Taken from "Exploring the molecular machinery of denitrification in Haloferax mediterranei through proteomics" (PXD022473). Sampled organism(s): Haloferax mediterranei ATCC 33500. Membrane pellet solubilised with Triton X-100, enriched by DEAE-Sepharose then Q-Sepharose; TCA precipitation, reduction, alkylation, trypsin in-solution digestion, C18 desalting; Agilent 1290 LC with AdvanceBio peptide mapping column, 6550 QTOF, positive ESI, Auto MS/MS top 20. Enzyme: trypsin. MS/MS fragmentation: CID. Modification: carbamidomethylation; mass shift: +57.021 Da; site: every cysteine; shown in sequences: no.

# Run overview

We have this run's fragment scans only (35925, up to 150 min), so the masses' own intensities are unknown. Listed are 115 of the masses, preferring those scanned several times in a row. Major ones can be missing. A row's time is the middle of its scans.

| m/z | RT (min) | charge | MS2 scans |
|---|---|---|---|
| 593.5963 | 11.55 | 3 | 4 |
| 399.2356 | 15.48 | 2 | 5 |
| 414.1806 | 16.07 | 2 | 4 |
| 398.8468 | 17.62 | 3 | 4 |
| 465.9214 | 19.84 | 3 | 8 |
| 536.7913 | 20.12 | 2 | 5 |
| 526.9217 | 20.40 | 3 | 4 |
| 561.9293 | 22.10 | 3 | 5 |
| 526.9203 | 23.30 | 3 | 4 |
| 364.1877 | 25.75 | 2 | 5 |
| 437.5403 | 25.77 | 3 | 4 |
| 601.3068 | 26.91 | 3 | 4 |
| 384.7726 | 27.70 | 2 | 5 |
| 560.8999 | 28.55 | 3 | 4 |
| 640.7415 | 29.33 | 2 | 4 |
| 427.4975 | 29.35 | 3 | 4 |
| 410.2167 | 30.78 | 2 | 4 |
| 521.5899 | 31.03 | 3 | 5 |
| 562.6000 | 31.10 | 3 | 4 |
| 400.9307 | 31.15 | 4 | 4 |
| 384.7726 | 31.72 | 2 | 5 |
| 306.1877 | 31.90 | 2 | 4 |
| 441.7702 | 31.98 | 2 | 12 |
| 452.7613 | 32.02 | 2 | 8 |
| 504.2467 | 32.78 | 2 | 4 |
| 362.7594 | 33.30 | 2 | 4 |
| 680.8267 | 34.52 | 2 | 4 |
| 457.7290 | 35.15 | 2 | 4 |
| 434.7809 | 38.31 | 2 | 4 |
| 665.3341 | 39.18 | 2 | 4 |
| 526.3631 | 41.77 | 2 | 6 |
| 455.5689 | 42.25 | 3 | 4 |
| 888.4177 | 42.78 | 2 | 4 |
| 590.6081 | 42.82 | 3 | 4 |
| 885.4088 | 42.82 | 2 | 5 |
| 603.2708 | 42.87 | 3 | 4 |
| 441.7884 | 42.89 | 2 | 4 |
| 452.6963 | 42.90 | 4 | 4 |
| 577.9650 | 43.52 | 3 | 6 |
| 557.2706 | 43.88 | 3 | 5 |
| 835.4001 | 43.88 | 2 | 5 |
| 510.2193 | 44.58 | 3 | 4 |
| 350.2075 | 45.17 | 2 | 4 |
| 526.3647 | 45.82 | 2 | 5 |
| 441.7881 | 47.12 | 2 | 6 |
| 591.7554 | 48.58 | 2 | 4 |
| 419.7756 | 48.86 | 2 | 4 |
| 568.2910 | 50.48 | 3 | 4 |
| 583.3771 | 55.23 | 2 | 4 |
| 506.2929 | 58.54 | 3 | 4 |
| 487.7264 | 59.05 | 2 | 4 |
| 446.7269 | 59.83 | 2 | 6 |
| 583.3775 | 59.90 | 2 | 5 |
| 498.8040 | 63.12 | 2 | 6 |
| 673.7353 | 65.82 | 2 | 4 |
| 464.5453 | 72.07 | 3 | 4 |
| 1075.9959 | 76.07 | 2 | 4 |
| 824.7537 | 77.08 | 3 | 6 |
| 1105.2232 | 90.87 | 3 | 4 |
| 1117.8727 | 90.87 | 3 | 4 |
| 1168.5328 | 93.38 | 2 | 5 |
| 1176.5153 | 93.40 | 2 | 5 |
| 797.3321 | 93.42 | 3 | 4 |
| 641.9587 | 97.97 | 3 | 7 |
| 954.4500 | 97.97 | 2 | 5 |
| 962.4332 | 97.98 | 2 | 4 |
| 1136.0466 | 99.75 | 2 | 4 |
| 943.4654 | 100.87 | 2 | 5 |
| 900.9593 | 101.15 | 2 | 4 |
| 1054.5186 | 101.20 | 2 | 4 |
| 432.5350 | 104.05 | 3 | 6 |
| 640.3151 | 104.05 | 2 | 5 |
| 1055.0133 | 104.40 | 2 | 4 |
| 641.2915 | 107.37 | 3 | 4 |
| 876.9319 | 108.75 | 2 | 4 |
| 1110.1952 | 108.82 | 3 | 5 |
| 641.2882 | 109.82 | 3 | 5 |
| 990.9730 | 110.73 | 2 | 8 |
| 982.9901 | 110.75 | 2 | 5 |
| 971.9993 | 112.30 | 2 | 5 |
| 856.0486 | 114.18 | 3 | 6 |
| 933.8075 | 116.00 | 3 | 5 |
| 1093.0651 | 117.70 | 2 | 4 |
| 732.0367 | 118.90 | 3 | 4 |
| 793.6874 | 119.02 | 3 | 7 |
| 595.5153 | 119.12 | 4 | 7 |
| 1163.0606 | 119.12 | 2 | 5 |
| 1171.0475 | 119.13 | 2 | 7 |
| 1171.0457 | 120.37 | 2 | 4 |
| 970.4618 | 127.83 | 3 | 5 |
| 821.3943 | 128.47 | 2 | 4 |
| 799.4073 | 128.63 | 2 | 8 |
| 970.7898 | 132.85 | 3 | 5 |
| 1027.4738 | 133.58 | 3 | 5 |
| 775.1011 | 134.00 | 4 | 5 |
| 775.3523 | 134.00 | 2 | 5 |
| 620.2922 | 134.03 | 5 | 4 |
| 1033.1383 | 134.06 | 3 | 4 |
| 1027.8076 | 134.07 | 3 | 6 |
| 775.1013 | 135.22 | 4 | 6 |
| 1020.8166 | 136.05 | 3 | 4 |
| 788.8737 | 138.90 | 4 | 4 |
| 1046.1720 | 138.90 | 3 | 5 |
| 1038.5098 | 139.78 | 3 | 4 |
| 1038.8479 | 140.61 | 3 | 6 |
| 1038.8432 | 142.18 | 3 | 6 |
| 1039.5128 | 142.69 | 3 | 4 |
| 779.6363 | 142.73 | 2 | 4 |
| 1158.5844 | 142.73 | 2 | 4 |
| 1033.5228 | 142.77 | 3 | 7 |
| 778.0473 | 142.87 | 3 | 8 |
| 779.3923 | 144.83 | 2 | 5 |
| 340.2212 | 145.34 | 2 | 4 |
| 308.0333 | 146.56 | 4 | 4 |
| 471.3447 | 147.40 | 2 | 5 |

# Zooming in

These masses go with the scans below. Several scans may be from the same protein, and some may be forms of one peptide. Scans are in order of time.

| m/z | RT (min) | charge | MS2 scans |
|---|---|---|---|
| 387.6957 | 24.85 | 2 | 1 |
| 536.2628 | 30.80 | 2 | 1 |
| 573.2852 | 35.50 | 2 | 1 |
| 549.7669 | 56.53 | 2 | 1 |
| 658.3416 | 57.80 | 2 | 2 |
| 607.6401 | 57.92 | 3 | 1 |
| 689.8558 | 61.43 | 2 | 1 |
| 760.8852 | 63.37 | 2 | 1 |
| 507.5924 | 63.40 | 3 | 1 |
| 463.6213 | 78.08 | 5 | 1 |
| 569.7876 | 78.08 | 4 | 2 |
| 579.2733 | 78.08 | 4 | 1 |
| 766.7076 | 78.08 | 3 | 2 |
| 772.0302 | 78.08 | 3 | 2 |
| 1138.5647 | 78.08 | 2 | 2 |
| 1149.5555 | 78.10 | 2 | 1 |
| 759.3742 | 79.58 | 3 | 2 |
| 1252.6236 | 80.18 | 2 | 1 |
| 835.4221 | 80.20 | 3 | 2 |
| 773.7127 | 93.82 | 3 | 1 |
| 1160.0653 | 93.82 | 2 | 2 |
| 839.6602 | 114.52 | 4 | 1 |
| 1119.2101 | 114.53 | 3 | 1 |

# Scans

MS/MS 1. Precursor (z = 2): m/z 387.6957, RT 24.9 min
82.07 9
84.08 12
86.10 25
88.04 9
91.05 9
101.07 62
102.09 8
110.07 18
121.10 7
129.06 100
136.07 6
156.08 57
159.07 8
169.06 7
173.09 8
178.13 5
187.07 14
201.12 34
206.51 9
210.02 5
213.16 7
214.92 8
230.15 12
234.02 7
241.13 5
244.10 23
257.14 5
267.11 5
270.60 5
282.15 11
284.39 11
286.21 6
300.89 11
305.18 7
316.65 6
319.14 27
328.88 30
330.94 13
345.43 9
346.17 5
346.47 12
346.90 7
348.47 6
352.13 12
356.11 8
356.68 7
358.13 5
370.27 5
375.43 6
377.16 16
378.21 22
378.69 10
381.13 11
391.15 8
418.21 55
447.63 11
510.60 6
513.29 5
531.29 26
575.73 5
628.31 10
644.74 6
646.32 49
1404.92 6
Matched peaks: 156.08 -> y1+, 319.14 -> y2+, 418.21 -> y3+, 531.29 -> y4+, 646.32 -> y5+, 129.06 -> b2+, 244.10 -> b3+, 628.31 -> y5-H2O+, 101.07 -> a2+, 378.69 -> precursor-H2O++, 213.16 -> IV internal, 86.10 -> Imm-L/I, 88.04 -> Imm-D, 110.07 -> Imm-H, 136.07 -> Imm-Y
Top hit: GADIVYH, 98%
From: ABC transporter (HFX_1477, I3R4M5)

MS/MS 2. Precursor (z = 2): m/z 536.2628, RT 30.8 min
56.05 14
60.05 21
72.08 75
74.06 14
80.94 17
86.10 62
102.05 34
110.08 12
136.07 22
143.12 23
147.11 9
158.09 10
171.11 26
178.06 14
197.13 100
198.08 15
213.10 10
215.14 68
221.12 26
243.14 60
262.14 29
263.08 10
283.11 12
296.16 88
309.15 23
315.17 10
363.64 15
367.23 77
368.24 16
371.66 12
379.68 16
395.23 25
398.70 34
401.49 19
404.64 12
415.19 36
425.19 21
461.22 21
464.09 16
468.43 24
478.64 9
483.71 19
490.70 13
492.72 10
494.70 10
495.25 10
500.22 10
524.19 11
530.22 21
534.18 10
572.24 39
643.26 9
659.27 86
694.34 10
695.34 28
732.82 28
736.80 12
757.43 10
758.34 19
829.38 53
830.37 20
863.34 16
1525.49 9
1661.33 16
Matched peaks: 147.11 -> y1+, 262.14 -> y2+, 572.24 -> y4+, 659.27 -> y5+, 758.34 -> y6+, 379.68 -> y6++, 829.38 -> y7+, 415.19 -> y7++, 243.14 -> b2+, 694.34 -> y6-CH4SO+, 296.16 -> b3-H2O+, 395.23 -> b4-H2O+, 102.05 -> a1+, 215.14 -> a2+, 143.12 -> AV-CO internal, 171.11 -> AV internal, 72.08 -> Imm-V, 86.10 -> Imm-L/I, 136.07 -> Imm-Y
Top hit: EIAVSM[Oxidation]YDK, 90%
From: ABC transporter (HFX_1477, I3R4M5)

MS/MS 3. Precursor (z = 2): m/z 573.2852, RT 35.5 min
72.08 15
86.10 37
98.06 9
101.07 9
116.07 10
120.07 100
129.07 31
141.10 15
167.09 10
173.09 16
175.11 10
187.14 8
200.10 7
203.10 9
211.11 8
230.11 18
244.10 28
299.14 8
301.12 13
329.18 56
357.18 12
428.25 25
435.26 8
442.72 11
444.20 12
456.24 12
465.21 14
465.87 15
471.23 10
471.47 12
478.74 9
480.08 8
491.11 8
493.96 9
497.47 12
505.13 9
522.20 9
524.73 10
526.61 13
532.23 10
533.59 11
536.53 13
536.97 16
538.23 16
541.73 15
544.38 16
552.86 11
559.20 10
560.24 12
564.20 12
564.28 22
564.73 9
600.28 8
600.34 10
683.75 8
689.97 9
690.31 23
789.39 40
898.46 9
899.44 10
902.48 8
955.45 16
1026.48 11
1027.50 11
Relative to scan 1, this peptide measures about 371.18 Da heavier. Shared peaks include scan 1's b2+ and b3+. Moved by the same mass: that scan's y2+ to 690.31 (y7+ here), y3+ to 789.39 (y8+ here), y4+ to 902.48 (y9+ here).
Matched peaks: 120.07 -> y1+, 690.31 -> y7+, 789.39 -> y8+, 902.48 -> y9+, 129.07 -> b2+, 244.10 -> b3+, 357.18 -> b4+, 456.24 -> b5+, 898.46 -> b9+, 955.45 -> b10+, 1026.48 -> b11+, 173.09 -> y2-H2O+, 230.11 -> y3-H2O+, 329.18 -> a4+, 428.25 -> a5+, 564.28 -> precursor-H2O++, 200.10 -> AAG internal, 471.23 -> VYHA internal, 72.08 -> Imm-V, 86.10 -> Imm-L/I
Top hit: GADIVYHAAGAT, 99%
From: ABC transporter (HFX_1477, I3R4M5)

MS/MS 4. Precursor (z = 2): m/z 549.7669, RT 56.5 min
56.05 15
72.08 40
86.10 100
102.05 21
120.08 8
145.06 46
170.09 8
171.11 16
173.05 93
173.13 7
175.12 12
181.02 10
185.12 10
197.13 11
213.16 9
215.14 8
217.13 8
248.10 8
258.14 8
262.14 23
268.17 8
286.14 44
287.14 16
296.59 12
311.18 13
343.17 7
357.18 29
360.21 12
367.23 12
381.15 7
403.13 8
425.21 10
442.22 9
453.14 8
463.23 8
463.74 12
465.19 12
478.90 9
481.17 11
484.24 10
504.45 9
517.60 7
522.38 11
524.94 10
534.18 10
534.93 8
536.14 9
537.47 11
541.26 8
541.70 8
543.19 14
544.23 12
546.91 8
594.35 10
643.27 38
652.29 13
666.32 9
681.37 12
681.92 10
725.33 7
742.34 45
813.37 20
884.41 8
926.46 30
Matched peaks: 262.14 -> y2+, 425.21 -> y3+, 643.27 -> y5+, 742.34 -> y6+, 813.37 -> y7+, 926.46 -> y8+, 463.74 -> y8++, 173.05 -> b1+, 286.14 -> b2+, 357.18 -> b3+, 725.33 -> y6-NH3+, 145.06 -> a1+, 258.14 -> a2+, 541.26 -> precursor-NH3++, 171.11 -> AV internal, 72.08 -> Imm-V, 86.10 -> Imm-L/I, 102.05 -> Imm-E
Top hit: [Carbamyl]-EIAVSMYDK, 90%
From: ABC transporter (HFX_1477, I3R4M5)

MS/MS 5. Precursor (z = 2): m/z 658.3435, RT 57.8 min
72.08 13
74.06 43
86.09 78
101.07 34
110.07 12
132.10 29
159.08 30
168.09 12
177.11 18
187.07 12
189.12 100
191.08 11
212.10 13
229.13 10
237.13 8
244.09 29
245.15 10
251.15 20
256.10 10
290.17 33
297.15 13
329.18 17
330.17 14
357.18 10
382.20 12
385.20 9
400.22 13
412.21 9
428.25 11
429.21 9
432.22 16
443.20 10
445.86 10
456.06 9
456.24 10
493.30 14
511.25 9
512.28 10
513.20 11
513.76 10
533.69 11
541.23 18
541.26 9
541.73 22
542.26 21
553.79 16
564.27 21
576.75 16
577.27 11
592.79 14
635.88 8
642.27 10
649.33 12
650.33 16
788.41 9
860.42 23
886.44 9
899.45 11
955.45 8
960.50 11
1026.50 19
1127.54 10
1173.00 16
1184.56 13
Relative to scan 3, this peptide measures about 170.12 Da heavier. Recurring here: scan 3's b3+, b4+, b5+, b10+ and b11+. Moved by the same mass: scan 3's y7+ to 860.42 (y9+ here).
Matched peaks: 132.10 -> y1+, 189.12 -> y2+, 290.17 -> y3+, 860.42 -> y9+, 244.09 -> b3+, 357.18 -> b4+, 456.24 -> b5+, 955.45 -> b10+, 1026.50 -> b11+, 513.76 -> b11++, 1127.54 -> b12+, 564.27 -> b12++, 1184.56 -> b13+, 592.79 -> b13++, 400.22 -> y5-H2O+, 101.07 -> a2+, 329.18 -> a4+, 428.25 -> a5+, 649.33 -> precursor-H2O++, 159.08 -> TG internal, 187.07 -> AD internal, 443.20 -> YHAA internal, 72.08 -> Imm-V, 86.09 -> Imm-L/I, 110.07 -> Imm-H
Top hit: GADIVYHAAGATGL, 90%
From: ABC transporter (HFX_1477, I3R4M5)

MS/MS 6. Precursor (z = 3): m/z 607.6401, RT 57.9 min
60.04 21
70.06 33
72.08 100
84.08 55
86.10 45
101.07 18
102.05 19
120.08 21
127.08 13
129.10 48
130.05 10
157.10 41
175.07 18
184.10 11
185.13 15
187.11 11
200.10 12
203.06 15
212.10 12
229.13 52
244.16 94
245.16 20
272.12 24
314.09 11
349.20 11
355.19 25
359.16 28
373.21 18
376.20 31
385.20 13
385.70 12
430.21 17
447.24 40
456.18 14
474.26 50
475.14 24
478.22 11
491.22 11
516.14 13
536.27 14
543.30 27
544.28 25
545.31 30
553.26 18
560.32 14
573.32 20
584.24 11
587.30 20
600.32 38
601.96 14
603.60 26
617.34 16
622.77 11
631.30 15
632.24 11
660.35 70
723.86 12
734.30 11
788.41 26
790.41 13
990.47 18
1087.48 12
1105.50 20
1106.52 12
Matched peaks: 244.16 -> y2+, 373.21 -> y3+, 187.11 -> y3++, 474.26 -> y4+, 573.32 -> y5+, 660.35 -> y6+, 788.41 -> y7+, 990.47 -> y9+, 1105.50 -> y10+, 553.26 -> y10++, 631.30 -> y12++, 229.13 -> b2+, 376.20 -> b3+, 447.24 -> b4+, 560.32 -> b5+, 617.34 -> b6+, 129.10 -> y1-H2O+, 355.19 -> y3-H2O+, 385.70 -> y7-H2O++, 1087.48 -> y10-H2O+, 212.10 -> b2-NH3+, 430.21 -> b4-NH3+, 543.30 -> b5-NH3+, 600.32 -> b6-NH3+, 601.96 -> precursor-NH3+++, 157.10 -> GV internal, 185.13 -> AI internal, 385.20 -> IGVD internal, 70.06 -> Imm-P, 72.08 -> Imm-V, 84.08 -> Imm-K-NH3, 86.10 -> Imm-L/I, 120.08 -> Imm-F
Top hit: GK[Carbamyl]FAIGVDSDQSVTEPK, 80%; else [Carbamyl]-GKFAIGVDSDQSVTEPK, 10%
The doubt is over which residue is modified.
From: ABC transporter (HFX_1477, I3R4M5)

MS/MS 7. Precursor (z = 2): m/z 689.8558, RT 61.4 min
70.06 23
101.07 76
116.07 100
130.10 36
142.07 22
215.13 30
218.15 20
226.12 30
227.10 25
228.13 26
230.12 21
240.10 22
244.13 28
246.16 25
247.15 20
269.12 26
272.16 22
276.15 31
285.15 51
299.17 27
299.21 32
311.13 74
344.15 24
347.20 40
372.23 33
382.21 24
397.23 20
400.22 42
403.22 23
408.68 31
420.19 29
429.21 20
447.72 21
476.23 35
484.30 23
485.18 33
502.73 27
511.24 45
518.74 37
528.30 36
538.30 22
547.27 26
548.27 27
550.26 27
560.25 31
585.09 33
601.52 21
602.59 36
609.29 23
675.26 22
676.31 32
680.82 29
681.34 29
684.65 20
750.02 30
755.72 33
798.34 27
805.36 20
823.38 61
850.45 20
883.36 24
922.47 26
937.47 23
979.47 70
Matched peaks: 276.15 -> y2+, 476.23 -> y4+, 547.27 -> y5+, 676.31 -> y6+, 823.38 -> y7+, 979.47 -> y9+, 400.22 -> b5+, 805.36 -> y7-H2O+, 269.12 -> b4-H2O+, 382.21 -> b5-H2O+, 538.30 -> b7-H2O+, 101.07 -> a2+, 372.23 -> a5+, 681.34 -> precursor-NH3++, 228.13 -> GLG internal
Top hit: GATGLGVFEAAEEK, 90%
From: ABC transporter (HFX_1477, I3R4M5)

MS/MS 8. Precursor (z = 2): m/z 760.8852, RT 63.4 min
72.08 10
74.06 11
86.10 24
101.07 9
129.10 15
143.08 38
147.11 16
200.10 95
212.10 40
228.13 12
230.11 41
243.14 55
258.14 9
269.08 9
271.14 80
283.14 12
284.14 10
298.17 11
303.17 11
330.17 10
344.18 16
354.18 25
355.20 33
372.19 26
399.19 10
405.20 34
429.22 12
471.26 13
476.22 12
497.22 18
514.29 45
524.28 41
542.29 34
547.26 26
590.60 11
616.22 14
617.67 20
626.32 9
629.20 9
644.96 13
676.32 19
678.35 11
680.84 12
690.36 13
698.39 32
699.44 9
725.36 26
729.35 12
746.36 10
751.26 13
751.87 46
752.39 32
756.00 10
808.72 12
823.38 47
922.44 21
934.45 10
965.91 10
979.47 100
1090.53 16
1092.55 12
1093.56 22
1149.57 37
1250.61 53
Relative to scan 7, the neutral mass is about 142.06 Da heavier. Shared peaks include that scan's y5+, y6+, y7+ and y9+.
Matched peaks: 405.20 -> y3+, 547.26 -> y5+, 676.32 -> y6+, 823.38 -> y7+, 922.44 -> y8+, 979.47 -> y9+, 1092.55 -> y10+, 1149.57 -> y11+, 1250.61 -> y12+, 725.36 -> y15++, 143.08 -> b2+, 200.10 -> b3+, 271.14 -> b4+, 372.19 -> b5+, 542.29 -> b7+, 698.39 -> b9+, 129.10 -> y1-H2O+, 680.84 -> y14-H2O++, 354.18 -> b5-H2O+, 524.28 -> b7-H2O+, 243.14 -> a4+, 514.29 -> a7+, 751.87 -> precursor-H2O++, 212.10 -> GAT-H2O internal, 228.13 -> GLG internal, 230.11 -> GAT internal, 72.08 -> Imm-V, 74.06 -> Imm-T, 86.10 -> Imm-L/I
Top hit: AAGATGLGVFEAAEEK, 99%
From: ABC transporter (HFX_1477, I3R4M5)

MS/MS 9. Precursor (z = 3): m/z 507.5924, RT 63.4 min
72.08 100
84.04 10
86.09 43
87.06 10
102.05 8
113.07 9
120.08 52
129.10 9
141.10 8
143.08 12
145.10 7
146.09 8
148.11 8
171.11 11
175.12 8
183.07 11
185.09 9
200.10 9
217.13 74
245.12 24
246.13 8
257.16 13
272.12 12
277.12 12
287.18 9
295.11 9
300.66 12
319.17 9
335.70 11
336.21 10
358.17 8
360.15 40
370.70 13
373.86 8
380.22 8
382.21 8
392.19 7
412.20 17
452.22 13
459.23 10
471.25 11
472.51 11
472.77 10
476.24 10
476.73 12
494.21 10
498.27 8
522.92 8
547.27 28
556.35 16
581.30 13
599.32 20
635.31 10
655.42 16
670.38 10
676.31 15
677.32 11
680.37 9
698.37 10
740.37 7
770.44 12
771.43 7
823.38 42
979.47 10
Same neutral mass as scan 8, in a different charge state and at about the same time. The peaks in common include that scan's b2+, b3+, y5+, y6+, y7+ and y9+.
Matched peaks: 476.24 -> y4+, 547.27 -> y5+, 676.31 -> y6+, 823.38 -> y7+, 412.20 -> y7++, 979.47 -> y9+, 143.08 -> b2+, 200.10 -> b3+, 599.32 -> b8+, 581.30 -> b8-H2O+, 680.37 -> b9-H2O+, 72.08 -> Imm-V, 86.09 -> Imm-L/I, 102.05 -> Imm-E, 120.08 -> Imm-F
Top hit: AAGATGLGVFEAAEEK, 99%
From: ABC transporter (HFX_1477, I3R4M5)

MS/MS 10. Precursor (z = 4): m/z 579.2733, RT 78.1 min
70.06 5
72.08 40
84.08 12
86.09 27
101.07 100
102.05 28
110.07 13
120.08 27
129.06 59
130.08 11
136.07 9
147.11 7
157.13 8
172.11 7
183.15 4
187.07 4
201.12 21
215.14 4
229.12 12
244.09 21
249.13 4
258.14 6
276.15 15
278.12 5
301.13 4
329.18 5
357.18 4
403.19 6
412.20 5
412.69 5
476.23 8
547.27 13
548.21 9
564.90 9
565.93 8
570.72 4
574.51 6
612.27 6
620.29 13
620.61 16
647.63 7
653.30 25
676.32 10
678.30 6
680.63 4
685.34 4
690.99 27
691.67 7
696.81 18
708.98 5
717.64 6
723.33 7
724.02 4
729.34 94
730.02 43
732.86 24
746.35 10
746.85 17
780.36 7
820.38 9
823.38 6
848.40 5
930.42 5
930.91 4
Matched peaks: none
Top hit: no confident match

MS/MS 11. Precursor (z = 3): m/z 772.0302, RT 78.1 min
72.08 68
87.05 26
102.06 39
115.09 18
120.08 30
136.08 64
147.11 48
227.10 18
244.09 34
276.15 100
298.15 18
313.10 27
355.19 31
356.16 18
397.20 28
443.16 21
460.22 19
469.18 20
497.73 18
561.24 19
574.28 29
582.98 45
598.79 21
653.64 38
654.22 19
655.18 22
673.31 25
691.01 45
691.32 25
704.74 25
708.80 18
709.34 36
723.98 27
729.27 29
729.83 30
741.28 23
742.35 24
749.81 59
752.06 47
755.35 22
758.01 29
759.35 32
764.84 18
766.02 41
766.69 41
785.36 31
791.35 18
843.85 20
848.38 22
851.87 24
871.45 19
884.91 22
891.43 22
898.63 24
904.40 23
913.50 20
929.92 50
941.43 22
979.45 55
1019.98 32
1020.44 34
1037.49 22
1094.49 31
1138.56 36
Matched peaks: none
Top hit: unidentified

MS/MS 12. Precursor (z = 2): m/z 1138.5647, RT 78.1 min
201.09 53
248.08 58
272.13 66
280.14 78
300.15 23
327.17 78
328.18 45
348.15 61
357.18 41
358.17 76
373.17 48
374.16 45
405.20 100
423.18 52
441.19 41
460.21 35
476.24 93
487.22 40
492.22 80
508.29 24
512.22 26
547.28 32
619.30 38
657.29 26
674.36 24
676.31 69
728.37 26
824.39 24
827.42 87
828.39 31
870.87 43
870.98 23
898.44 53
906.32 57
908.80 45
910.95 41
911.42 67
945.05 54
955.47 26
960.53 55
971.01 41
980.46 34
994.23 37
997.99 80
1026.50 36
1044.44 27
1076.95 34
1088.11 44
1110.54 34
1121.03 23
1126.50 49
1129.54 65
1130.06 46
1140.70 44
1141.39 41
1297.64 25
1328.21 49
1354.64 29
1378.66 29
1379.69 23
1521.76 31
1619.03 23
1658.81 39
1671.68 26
Compared with scan 8, the neutral mass is about 755.36 Da heavier. Recurring here: scan 8's y3+ and y6+. Moved by the same mass: scan 8's b2+ to 898.44 (b9+ here), b3+ to 955.47 (b10+ here), b4+ to 1026.50 (b11+ here), b7+ to 1297.64 (b14+ here).
Matched peaks: 405.20 -> y3+, 476.24 -> y4+, 547.28 -> y5+, 676.31 -> y6+, 910.95 -> y18++, 357.18 -> b4+, 619.30 -> b6+, 827.42 -> b8+, 898.44 -> b9+, 955.47 -> b10+, 1026.50 -> b11+, 1297.64 -> b14+, 1129.54 -> precursor-H2O++, 1130.06 -> precursor-NH3++, 272.13 -> EAA internal
Top hit: GADIVYHAAGATGLGVFEAAEEK, 99%
From: ABC transporter (HFX_1477, I3R4M5)

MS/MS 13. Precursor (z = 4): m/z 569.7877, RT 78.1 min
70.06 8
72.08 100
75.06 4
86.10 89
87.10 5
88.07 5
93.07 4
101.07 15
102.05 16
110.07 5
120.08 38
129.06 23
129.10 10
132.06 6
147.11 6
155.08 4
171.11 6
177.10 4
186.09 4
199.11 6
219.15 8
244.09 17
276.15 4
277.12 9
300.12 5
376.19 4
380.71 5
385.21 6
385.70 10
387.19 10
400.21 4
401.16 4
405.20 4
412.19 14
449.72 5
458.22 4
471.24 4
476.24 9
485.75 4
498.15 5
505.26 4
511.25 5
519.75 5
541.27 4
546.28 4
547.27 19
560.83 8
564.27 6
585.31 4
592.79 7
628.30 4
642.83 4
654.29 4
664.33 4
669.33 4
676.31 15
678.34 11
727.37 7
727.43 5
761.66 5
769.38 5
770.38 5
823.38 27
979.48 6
The same neutral mass as scan 12, in a different charge state and at about the same time. The peaks in common include that scan's y3+, y4+, y5+ and y6+.
Matched peaks: 147.11 -> y1+, 276.15 -> y2+, 405.20 -> y3+, 476.24 -> y4+, 547.27 -> y5+, 676.31 -> y6+, 823.38 -> y7+, 412.19 -> y7++, 979.48 -> y9+, 678.34 -> y20+++, 129.06 -> b2+, 244.09 -> b3+, 449.72 -> b9++, 564.27 -> b12++, 592.79 -> b13++, 727.37 -> b16++, 129.10 -> y1-H2O+, 387.19 -> y3-H2O+, 458.22 -> y4-H2O+, 101.07 -> a2+, 171.11 -> GL internal, 277.12 -> FE internal, 376.19 -> VFE internal, 72.08 -> Imm-V, 86.10 -> Imm-L/I, 102.05 -> Imm-E, 110.07 -> Imm-H, 120.08 -> Imm-F, 87.10 -> Imm-L/I M+1
Top hit: GADIVYHAAGATGLGVFEAAEEK, 99%
From: ABC transporter (HFX_1477, I3R4M5)

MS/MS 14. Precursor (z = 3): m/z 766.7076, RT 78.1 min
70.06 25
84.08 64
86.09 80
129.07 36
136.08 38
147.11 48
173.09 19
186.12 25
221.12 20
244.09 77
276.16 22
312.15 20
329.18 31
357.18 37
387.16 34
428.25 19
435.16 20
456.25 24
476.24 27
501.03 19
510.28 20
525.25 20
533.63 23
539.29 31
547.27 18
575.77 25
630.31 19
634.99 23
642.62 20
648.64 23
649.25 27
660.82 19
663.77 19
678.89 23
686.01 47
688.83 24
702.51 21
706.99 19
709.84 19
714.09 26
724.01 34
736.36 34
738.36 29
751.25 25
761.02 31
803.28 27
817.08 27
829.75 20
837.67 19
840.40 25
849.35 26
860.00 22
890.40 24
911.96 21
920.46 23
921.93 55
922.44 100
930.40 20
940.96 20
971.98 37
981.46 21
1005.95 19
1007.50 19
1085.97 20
Matched peaks: none
Top hit: no peptide assigned

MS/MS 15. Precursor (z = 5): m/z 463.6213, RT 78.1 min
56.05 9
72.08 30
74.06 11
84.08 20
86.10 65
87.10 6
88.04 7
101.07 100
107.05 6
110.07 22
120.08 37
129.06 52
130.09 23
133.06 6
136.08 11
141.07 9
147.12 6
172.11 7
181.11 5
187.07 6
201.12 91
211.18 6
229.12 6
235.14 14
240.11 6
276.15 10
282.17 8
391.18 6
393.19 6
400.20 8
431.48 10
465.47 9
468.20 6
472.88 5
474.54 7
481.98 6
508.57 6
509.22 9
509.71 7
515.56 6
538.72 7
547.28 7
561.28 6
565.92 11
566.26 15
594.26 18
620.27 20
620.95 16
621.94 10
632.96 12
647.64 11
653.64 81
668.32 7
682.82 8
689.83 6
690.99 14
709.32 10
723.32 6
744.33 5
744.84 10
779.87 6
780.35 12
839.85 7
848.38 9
Compared with scan 13, this peptide measures about 37.95 Da heavier. Recurring here: scan 13's b2+, y1+ and y2+. Moved by the same mass, divided by the ion's charge: that scan's y20+++ to 690.99.
Matched peaks: 147.12 -> y1+, 74.06 -> y1++, 276.15 -> y2+, 509.22 -> y9++, 594.26 -> y11++, 744.33 -> y15++, 848.38 -> y17++, 565.92 -> y17+++, 620.27 -> y18+++, 690.99 -> y20+++, 129.06 -> b2+, 130.09 -> y1-NH3+, 839.85 -> y17-NH3++, 101.07 -> a2+, 187.07 -> AD internal, 201.12 -> DI-CO internal, 229.12 -> DI internal, 72.08 -> Imm-V, 84.08 -> Imm-K-NH3, 86.10 -> Imm-L/I, 88.04 -> Imm-D, 110.07 -> Imm-H, 120.08 -> Imm-F, 136.08 -> Imm-Y, 566.26 -> y17+++ M+1
Top hit: GADIVYHAAGATGLGVFEAAEEK + a calcium ion in place of two protons (+37.947 Da) (site open), 90%
From: ABC transporter (HFX_1477, I3R4M5)

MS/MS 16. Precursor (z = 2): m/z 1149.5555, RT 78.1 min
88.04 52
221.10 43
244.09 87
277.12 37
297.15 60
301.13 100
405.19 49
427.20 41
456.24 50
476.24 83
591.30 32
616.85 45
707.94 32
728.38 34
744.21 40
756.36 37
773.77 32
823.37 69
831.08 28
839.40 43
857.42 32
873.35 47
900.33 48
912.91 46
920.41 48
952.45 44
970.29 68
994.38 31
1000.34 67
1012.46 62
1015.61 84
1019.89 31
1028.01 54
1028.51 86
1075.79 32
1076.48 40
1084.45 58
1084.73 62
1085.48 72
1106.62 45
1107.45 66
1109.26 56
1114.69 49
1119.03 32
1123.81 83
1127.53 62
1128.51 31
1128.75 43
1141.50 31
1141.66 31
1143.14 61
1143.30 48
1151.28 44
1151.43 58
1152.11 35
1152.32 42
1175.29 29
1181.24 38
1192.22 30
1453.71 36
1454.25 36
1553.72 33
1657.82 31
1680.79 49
Matched peaks: none
Top hit: no reliable match

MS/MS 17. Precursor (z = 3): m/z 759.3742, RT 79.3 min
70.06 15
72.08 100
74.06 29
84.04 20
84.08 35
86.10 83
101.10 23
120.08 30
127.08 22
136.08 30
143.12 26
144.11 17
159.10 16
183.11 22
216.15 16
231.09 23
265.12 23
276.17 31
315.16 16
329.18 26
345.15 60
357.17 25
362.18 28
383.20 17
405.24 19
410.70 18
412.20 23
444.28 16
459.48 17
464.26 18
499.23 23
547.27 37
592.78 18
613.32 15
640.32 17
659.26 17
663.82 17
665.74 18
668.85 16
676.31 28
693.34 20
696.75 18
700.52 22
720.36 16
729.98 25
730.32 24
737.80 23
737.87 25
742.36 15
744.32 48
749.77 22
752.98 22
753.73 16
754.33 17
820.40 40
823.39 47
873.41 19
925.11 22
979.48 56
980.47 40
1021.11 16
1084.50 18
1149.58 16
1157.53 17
The same neutral mass as scan 12, at another charge. Shared peaks include scan 12's b4+, y5+ and y6+.
Matched peaks: 74.06 -> y1++, 547.27 -> y5+, 676.31 -> y6+, 823.39 -> y7+, 412.20 -> y7++, 979.48 -> y9+, 1149.58 -> y11+, 357.17 -> b4+, 592.78 -> b13++, 820.40 -> y17-H2O++, 640.32 -> b14-H2O++, 668.85 -> b15-H2O++, 329.18 -> a4+, 72.08 -> Imm-V, 84.04 -> Imm-E-H2O, 84.08 -> Imm-K-NH3, 86.10 -> Imm-L/I, 120.08 -> Imm-F, 136.08 -> Imm-Y
Top hit: GADIVYHAAGATGLGVFEAAEEK, 90%
From: ABC transporter (HFX_1477, I3R4M5)

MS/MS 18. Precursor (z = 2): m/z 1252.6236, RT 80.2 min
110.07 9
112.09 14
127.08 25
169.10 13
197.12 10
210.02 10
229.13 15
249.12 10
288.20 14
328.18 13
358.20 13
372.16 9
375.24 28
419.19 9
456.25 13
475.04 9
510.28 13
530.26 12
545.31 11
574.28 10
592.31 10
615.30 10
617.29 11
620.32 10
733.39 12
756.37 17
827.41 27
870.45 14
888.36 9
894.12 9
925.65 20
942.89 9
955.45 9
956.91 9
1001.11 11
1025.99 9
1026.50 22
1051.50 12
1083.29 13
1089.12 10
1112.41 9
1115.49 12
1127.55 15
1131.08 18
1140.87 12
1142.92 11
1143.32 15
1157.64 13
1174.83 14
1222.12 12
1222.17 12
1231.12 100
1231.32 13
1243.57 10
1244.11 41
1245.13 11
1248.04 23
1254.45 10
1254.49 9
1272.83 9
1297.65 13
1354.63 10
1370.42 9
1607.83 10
Matched peaks: 375.24 -> y3+, 1051.50 -> y9+, 1131.08 -> y22++, 456.25 -> b5+, 756.37 -> b7+, 827.41 -> b8+, 955.45 -> b10+, 1026.50 -> b11+, 1127.55 -> b12+, 1297.65 -> b14+, 229.13 -> y2-H2O+, 615.30 -> y5-H2O+, 1244.11 -> precursor-NH3++, 372.16 -> YHA internal, 110.07 -> Imm-H
Top hit: GADIVYHAAGATGLGVFEAAEEKGK[Carbamyl], 35%
From: ABC transporter (HFX_1477, I3R4M5), if the peptide is right

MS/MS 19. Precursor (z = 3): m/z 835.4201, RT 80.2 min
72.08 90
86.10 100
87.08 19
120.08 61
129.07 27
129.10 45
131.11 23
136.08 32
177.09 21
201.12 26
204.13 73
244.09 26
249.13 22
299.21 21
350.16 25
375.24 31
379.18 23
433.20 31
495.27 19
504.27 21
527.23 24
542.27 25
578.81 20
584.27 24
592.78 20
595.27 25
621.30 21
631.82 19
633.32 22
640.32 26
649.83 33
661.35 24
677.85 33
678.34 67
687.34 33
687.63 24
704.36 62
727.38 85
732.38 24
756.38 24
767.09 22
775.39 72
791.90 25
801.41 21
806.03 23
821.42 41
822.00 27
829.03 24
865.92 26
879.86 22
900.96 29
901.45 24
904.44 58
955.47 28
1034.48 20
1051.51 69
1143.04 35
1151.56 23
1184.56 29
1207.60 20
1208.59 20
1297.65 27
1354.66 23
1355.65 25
Relative to scan 13, the neutral mass is about 228.12 Da heavier. Shared peaks include scan 13's b2+, b3+, b13++ and b16++. Moved by the same mass: that scan's y1+ to 375.24 (y3+ here), y2+ to 504.27 (y4+ here), y3+ to 633.32 (y5+ here), y4+ to 704.36 (y6+ here), y5+ to 775.39 (y7+ here).
Matched peaks: 204.13 -> y2+, 375.24 -> y3+, 504.27 -> y4+, 633.32 -> y5+, 704.36 -> y6+, 775.39 -> y7+, 904.44 -> y8+, 1051.51 -> y9+, 1207.60 -> y11+, 129.07 -> b2+, 244.09 -> b3+, 955.47 -> b10+, 1184.56 -> b13+, 592.78 -> b13++, 1297.65 -> b14+, 1354.66 -> b15+, 677.85 -> b15++, 727.38 -> b16++, 900.96 -> b19++, 129.10 -> y1-H2O+, 687.34 -> y6-NH3+, 1034.48 -> y9-NH3+, 640.32 -> b14-H2O++, 791.90 -> b17-H2O++, 433.20 -> GVFE internal, 72.08 -> Imm-V, 86.10 -> Imm-L/I, 120.08 -> Imm-F, 136.08 -> Imm-Y
Top hit: GADIVYHAAGATGLGVFEAAEEK[Carbamyl]GK, 90%
From: ABC transporter (HFX_1477, I3R4M5)

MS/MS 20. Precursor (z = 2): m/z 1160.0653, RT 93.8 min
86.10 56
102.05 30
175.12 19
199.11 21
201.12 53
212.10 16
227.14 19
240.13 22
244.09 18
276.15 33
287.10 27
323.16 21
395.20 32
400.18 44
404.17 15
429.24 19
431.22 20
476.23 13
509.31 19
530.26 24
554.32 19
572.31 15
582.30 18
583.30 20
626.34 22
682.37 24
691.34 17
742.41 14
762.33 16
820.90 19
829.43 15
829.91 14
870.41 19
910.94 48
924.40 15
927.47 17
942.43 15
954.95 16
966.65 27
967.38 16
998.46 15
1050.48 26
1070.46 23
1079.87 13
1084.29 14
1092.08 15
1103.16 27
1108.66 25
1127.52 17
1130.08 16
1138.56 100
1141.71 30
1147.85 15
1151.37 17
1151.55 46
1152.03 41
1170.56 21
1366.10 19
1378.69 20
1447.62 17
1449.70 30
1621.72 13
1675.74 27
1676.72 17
Matched peaks: 276.15 -> y2+, 476.23 -> y4+, 1378.69 -> y14+, 1449.70 -> y15+, 910.94 -> y18++, 287.10 -> b3+, 400.18 -> b4+, 870.41 -> b8+, 998.46 -> b10+, 1170.56 -> b12+, 820.90 -> y17-NH3++, 1151.55 -> precursor-NH3++, 86.10 -> Imm-L/I, 102.05 -> Imm-E
Top hit: [Carbamyl]-GADIVYHAAGATGLGVFEAAEEK, 25%
From: ABC transporter (HFX_1477, I3R4M5), if the peptide is right

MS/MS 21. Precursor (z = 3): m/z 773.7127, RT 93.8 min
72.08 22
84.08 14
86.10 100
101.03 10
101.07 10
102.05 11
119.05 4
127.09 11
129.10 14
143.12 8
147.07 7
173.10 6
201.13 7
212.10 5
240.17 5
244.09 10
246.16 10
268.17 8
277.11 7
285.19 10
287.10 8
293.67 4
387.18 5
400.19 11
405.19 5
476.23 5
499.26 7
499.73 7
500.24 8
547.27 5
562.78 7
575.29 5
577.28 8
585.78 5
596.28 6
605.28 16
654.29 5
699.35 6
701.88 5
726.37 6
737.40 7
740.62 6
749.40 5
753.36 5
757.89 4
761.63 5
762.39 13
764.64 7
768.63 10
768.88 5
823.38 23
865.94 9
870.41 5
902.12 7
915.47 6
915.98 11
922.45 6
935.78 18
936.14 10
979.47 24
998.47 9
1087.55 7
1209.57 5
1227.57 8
Against scan 13, the neutral mass is about 42.99 Da heavier. Recurring here: scan 13's y3+, y4+, y5+, y7+ and y9+. Moved by the same mass, divided by the ion's charge: that scan's b12++ to 585.78.
Matched peaks: 405.19 -> y3+, 476.23 -> y4+, 547.27 -> y5+, 823.38 -> y7+, 922.45 -> y8+, 979.47 -> y9+, 575.29 -> y11++, 287.10 -> b3+, 400.19 -> b4+, 499.26 -> b5+, 870.41 -> b8+, 998.47 -> b10+, 499.73 -> b10++, 585.78 -> b12++, 1227.57 -> b13+, 699.35 -> b15++, 129.10 -> y1-H2O+, 387.18 -> y3-H2O+, 1209.57 -> b13-H2O+, 605.28 -> b13-H2O++, 72.08 -> Imm-V, 84.08 -> Imm-K-NH3, 86.10 -> Imm-L/I, 102.05 -> Imm-E
Top hit: [Carbamyl]-GADIVYHAAGATGLGVFEAAEEK, 75%
From: ABC transporter (HFX_1477, I3R4M5), if the peptide is right

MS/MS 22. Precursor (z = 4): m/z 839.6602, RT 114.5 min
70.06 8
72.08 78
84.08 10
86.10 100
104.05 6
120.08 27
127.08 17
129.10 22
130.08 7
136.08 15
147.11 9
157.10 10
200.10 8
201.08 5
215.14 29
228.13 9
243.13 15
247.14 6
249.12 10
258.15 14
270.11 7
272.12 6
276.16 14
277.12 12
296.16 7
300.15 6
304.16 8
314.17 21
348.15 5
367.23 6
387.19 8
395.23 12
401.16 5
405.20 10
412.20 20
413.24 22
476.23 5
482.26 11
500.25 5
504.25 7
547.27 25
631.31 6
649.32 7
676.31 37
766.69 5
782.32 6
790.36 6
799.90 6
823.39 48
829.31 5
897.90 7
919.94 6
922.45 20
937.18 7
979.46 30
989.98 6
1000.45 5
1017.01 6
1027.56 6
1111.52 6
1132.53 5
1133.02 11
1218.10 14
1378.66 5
Compared with scan 13, this peptide measures about 1079.49 Da heavier. Recurring here: that scan's y2+, y3+, y4+, y5+, y6+, y7+, y7++ and y9+. Moved by the same mass, divided by the ion's charge: scan 13's b13++ to 1132.53 (b22++ here).
Matched peaks: 147.11 -> y1+, 276.16 -> y2+, 405.20 -> y3+, 476.23 -> y4+, 547.27 -> y5+, 676.31 -> y6+, 823.39 -> y7+, 412.20 -> y7++, 922.45 -> y8+, 979.46 -> y9+, 1378.66 -> y14+, 1017.01 -> y20++, 243.13 -> b2+, 314.17 -> b3+, 413.24 -> b4+, 631.31 -> b6+, 1132.53 -> b22++, 129.10 -> y1-H2O+, 258.15 -> y2-H2O+, 387.19 -> y3-H2O+, 296.16 -> b3-H2O+, 395.23 -> b4-H2O+, 482.26 -> b5-H2O+, 215.14 -> a2+, 157.10 -> GV internal, 200.10 -> AAG internal, 228.13 -> GLG internal, 247.14 -> VF internal, 249.12 -> FE-CO internal, 272.12 -> EAA internal, 277.12 -> FE internal, 348.15 -> FEA internal, 72.08 -> Imm-V, 84.08 -> Imm-K-NH3, 86.10 -> Imm-L/I, 104.05 -> Imm-M, 120.08 -> Imm-F, 136.08 -> Imm-Y
Top hit: EIAVSMYDK[Carbamyl]GADIVYHAAGATGLGVFEAAEEK, 85%
From: ABC transporter (HFX_1477, I3R4M5)

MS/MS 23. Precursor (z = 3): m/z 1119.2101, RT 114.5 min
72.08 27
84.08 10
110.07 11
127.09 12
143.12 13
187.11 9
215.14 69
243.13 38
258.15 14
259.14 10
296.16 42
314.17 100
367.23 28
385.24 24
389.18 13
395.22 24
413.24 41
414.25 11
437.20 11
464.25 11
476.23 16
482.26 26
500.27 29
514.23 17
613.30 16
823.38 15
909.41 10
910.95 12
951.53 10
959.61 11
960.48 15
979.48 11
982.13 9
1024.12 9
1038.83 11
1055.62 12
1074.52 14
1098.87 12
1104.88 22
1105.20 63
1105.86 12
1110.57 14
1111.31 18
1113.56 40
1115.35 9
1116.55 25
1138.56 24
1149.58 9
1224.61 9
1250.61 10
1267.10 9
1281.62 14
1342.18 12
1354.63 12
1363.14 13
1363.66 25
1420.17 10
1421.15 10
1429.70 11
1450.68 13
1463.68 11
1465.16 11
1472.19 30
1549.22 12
Same neutral mass as scan 22, in a different charge state and at about the same time. The peaks in common include scan 22's b2+, b3+, b4+, y4+, y7+ and y9+.
Matched peaks: 476.23 -> y4+, 823.38 -> y7+, 979.48 -> y9+, 1149.58 -> y11+, 1250.61 -> y12+, 910.95 -> y18++, 960.48 -> y19++, 1074.52 -> y21++, 1138.56 -> y23++, 1281.62 -> y25++, 1363.14 -> y26++, 1472.19 -> y28++, 243.13 -> b2+, 314.17 -> b3+, 413.24 -> b4+, 500.27 -> b5+, 909.41 -> b8+, 1267.10 -> b25++, 258.15 -> y2-H2O+, 1354.63 -> y26-NH3++, 1420.17 -> y27-NH3++, 1463.68 -> y28-NH3++, 296.16 -> b3-H2O+, 395.22 -> b4-H2O+, 482.26 -> b5-H2O+, 613.30 -> b6-H2O+, 215.14 -> a2+, 385.24 -> a4+, 187.11 -> VS internal, 72.08 -> Imm-V, 110.07 -> Imm-H
Top hit: EIAVSMYDK[Carbamyl]GADIVYHAAGATGLGVFEAAEEK, 90%
From: ABC transporter (HFX_1477, I3R4M5)

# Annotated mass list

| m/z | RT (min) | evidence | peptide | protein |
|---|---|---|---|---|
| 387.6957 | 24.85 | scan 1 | GADIVYH | ABC transporter (I3R4M5) |
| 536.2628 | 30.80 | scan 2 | EIAVSM[Oxidation]YDK | ABC transporter (I3R4M5) |
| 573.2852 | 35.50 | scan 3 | GADIVYHAAGAT | ABC transporter (I3R4M5) |
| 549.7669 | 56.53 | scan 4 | [Carbamyl]-EIAVSMYDK | ABC transporter (I3R4M5) |
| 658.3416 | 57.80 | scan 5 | GADIVYHAAGATGL | ABC transporter (I3R4M5) |
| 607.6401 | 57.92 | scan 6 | GK[Carbamyl]FAIGVDSDQSVTEPK (site uncertain) | ABC transporter (I3R4M5) |
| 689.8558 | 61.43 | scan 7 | GATGLGVFEAAEEK | ABC transporter (I3R4M5) |
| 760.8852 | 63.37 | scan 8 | AAGATGLGVFEAAEEK | ABC transporter (I3R4M5) |
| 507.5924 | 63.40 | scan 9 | AAGATGLGVFEAAEEK | ABC transporter (I3R4M5) |
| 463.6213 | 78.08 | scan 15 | GADIVYHAAGATGLGVFEAAEEK, carrying a calcium ion in place of two protons (+37.947 Da) at an undetermined site | ABC transporter (I3R4M5) |
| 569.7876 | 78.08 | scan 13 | GADIVYHAAGATGLGVFEAAEEK | ABC transporter (I3R4M5) |
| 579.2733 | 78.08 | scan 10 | not assigned | - |
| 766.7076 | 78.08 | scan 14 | not assigned | - |
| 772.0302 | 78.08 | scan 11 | not assigned | - |
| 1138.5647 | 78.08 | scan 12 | GADIVYHAAGATGLGVFEAAEEK | ABC transporter (I3R4M5) |
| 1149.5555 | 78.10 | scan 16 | not assigned | - |
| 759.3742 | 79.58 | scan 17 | GADIVYHAAGATGLGVFEAAEEK | ABC transporter (I3R4M5) |
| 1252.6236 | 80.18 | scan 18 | GADIVYHAAGATGLGVFEAAEEKGK[Carbamyl] (only a guess) | ABC transporter (I3R4M5), if the peptide is right |
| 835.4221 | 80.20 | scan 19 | GADIVYHAAGATGLGVFEAAEEK[Carbamyl]GK | ABC transporter (I3R4M5) |
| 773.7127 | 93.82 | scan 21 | [Carbamyl]-GADIVYHAAGATGLGVFEAAEEK (uncertain) | ABC transporter (I3R4M5), if the peptide is right |
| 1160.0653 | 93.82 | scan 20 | [Carbamyl]-GADIVYHAAGATGLGVFEAAEEK (only a guess) | ABC transporter (I3R4M5), if the peptide is right |
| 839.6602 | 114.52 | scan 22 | EIAVSMYDK[Carbamyl]GADIVYHAAGATGLGVFEAAEEK | ABC transporter (I3R4M5) |
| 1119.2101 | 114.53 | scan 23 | EIAVSMYDK[Carbamyl]GADIVYHAAGATGLGVFEAAEEK | ABC transporter (I3R4M5) |

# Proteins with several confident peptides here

- Scans 1, 2, 3, 4, 5, 6, 7, 8, 9, 12, 13, 15, 17, 19, 22 and 23: 10 peptides of ABC transporter (HFX_1477, I3R4M5). These scans cover residues 243-291 of its 374 residues. Scans 18, 20 and 21 may belong here too.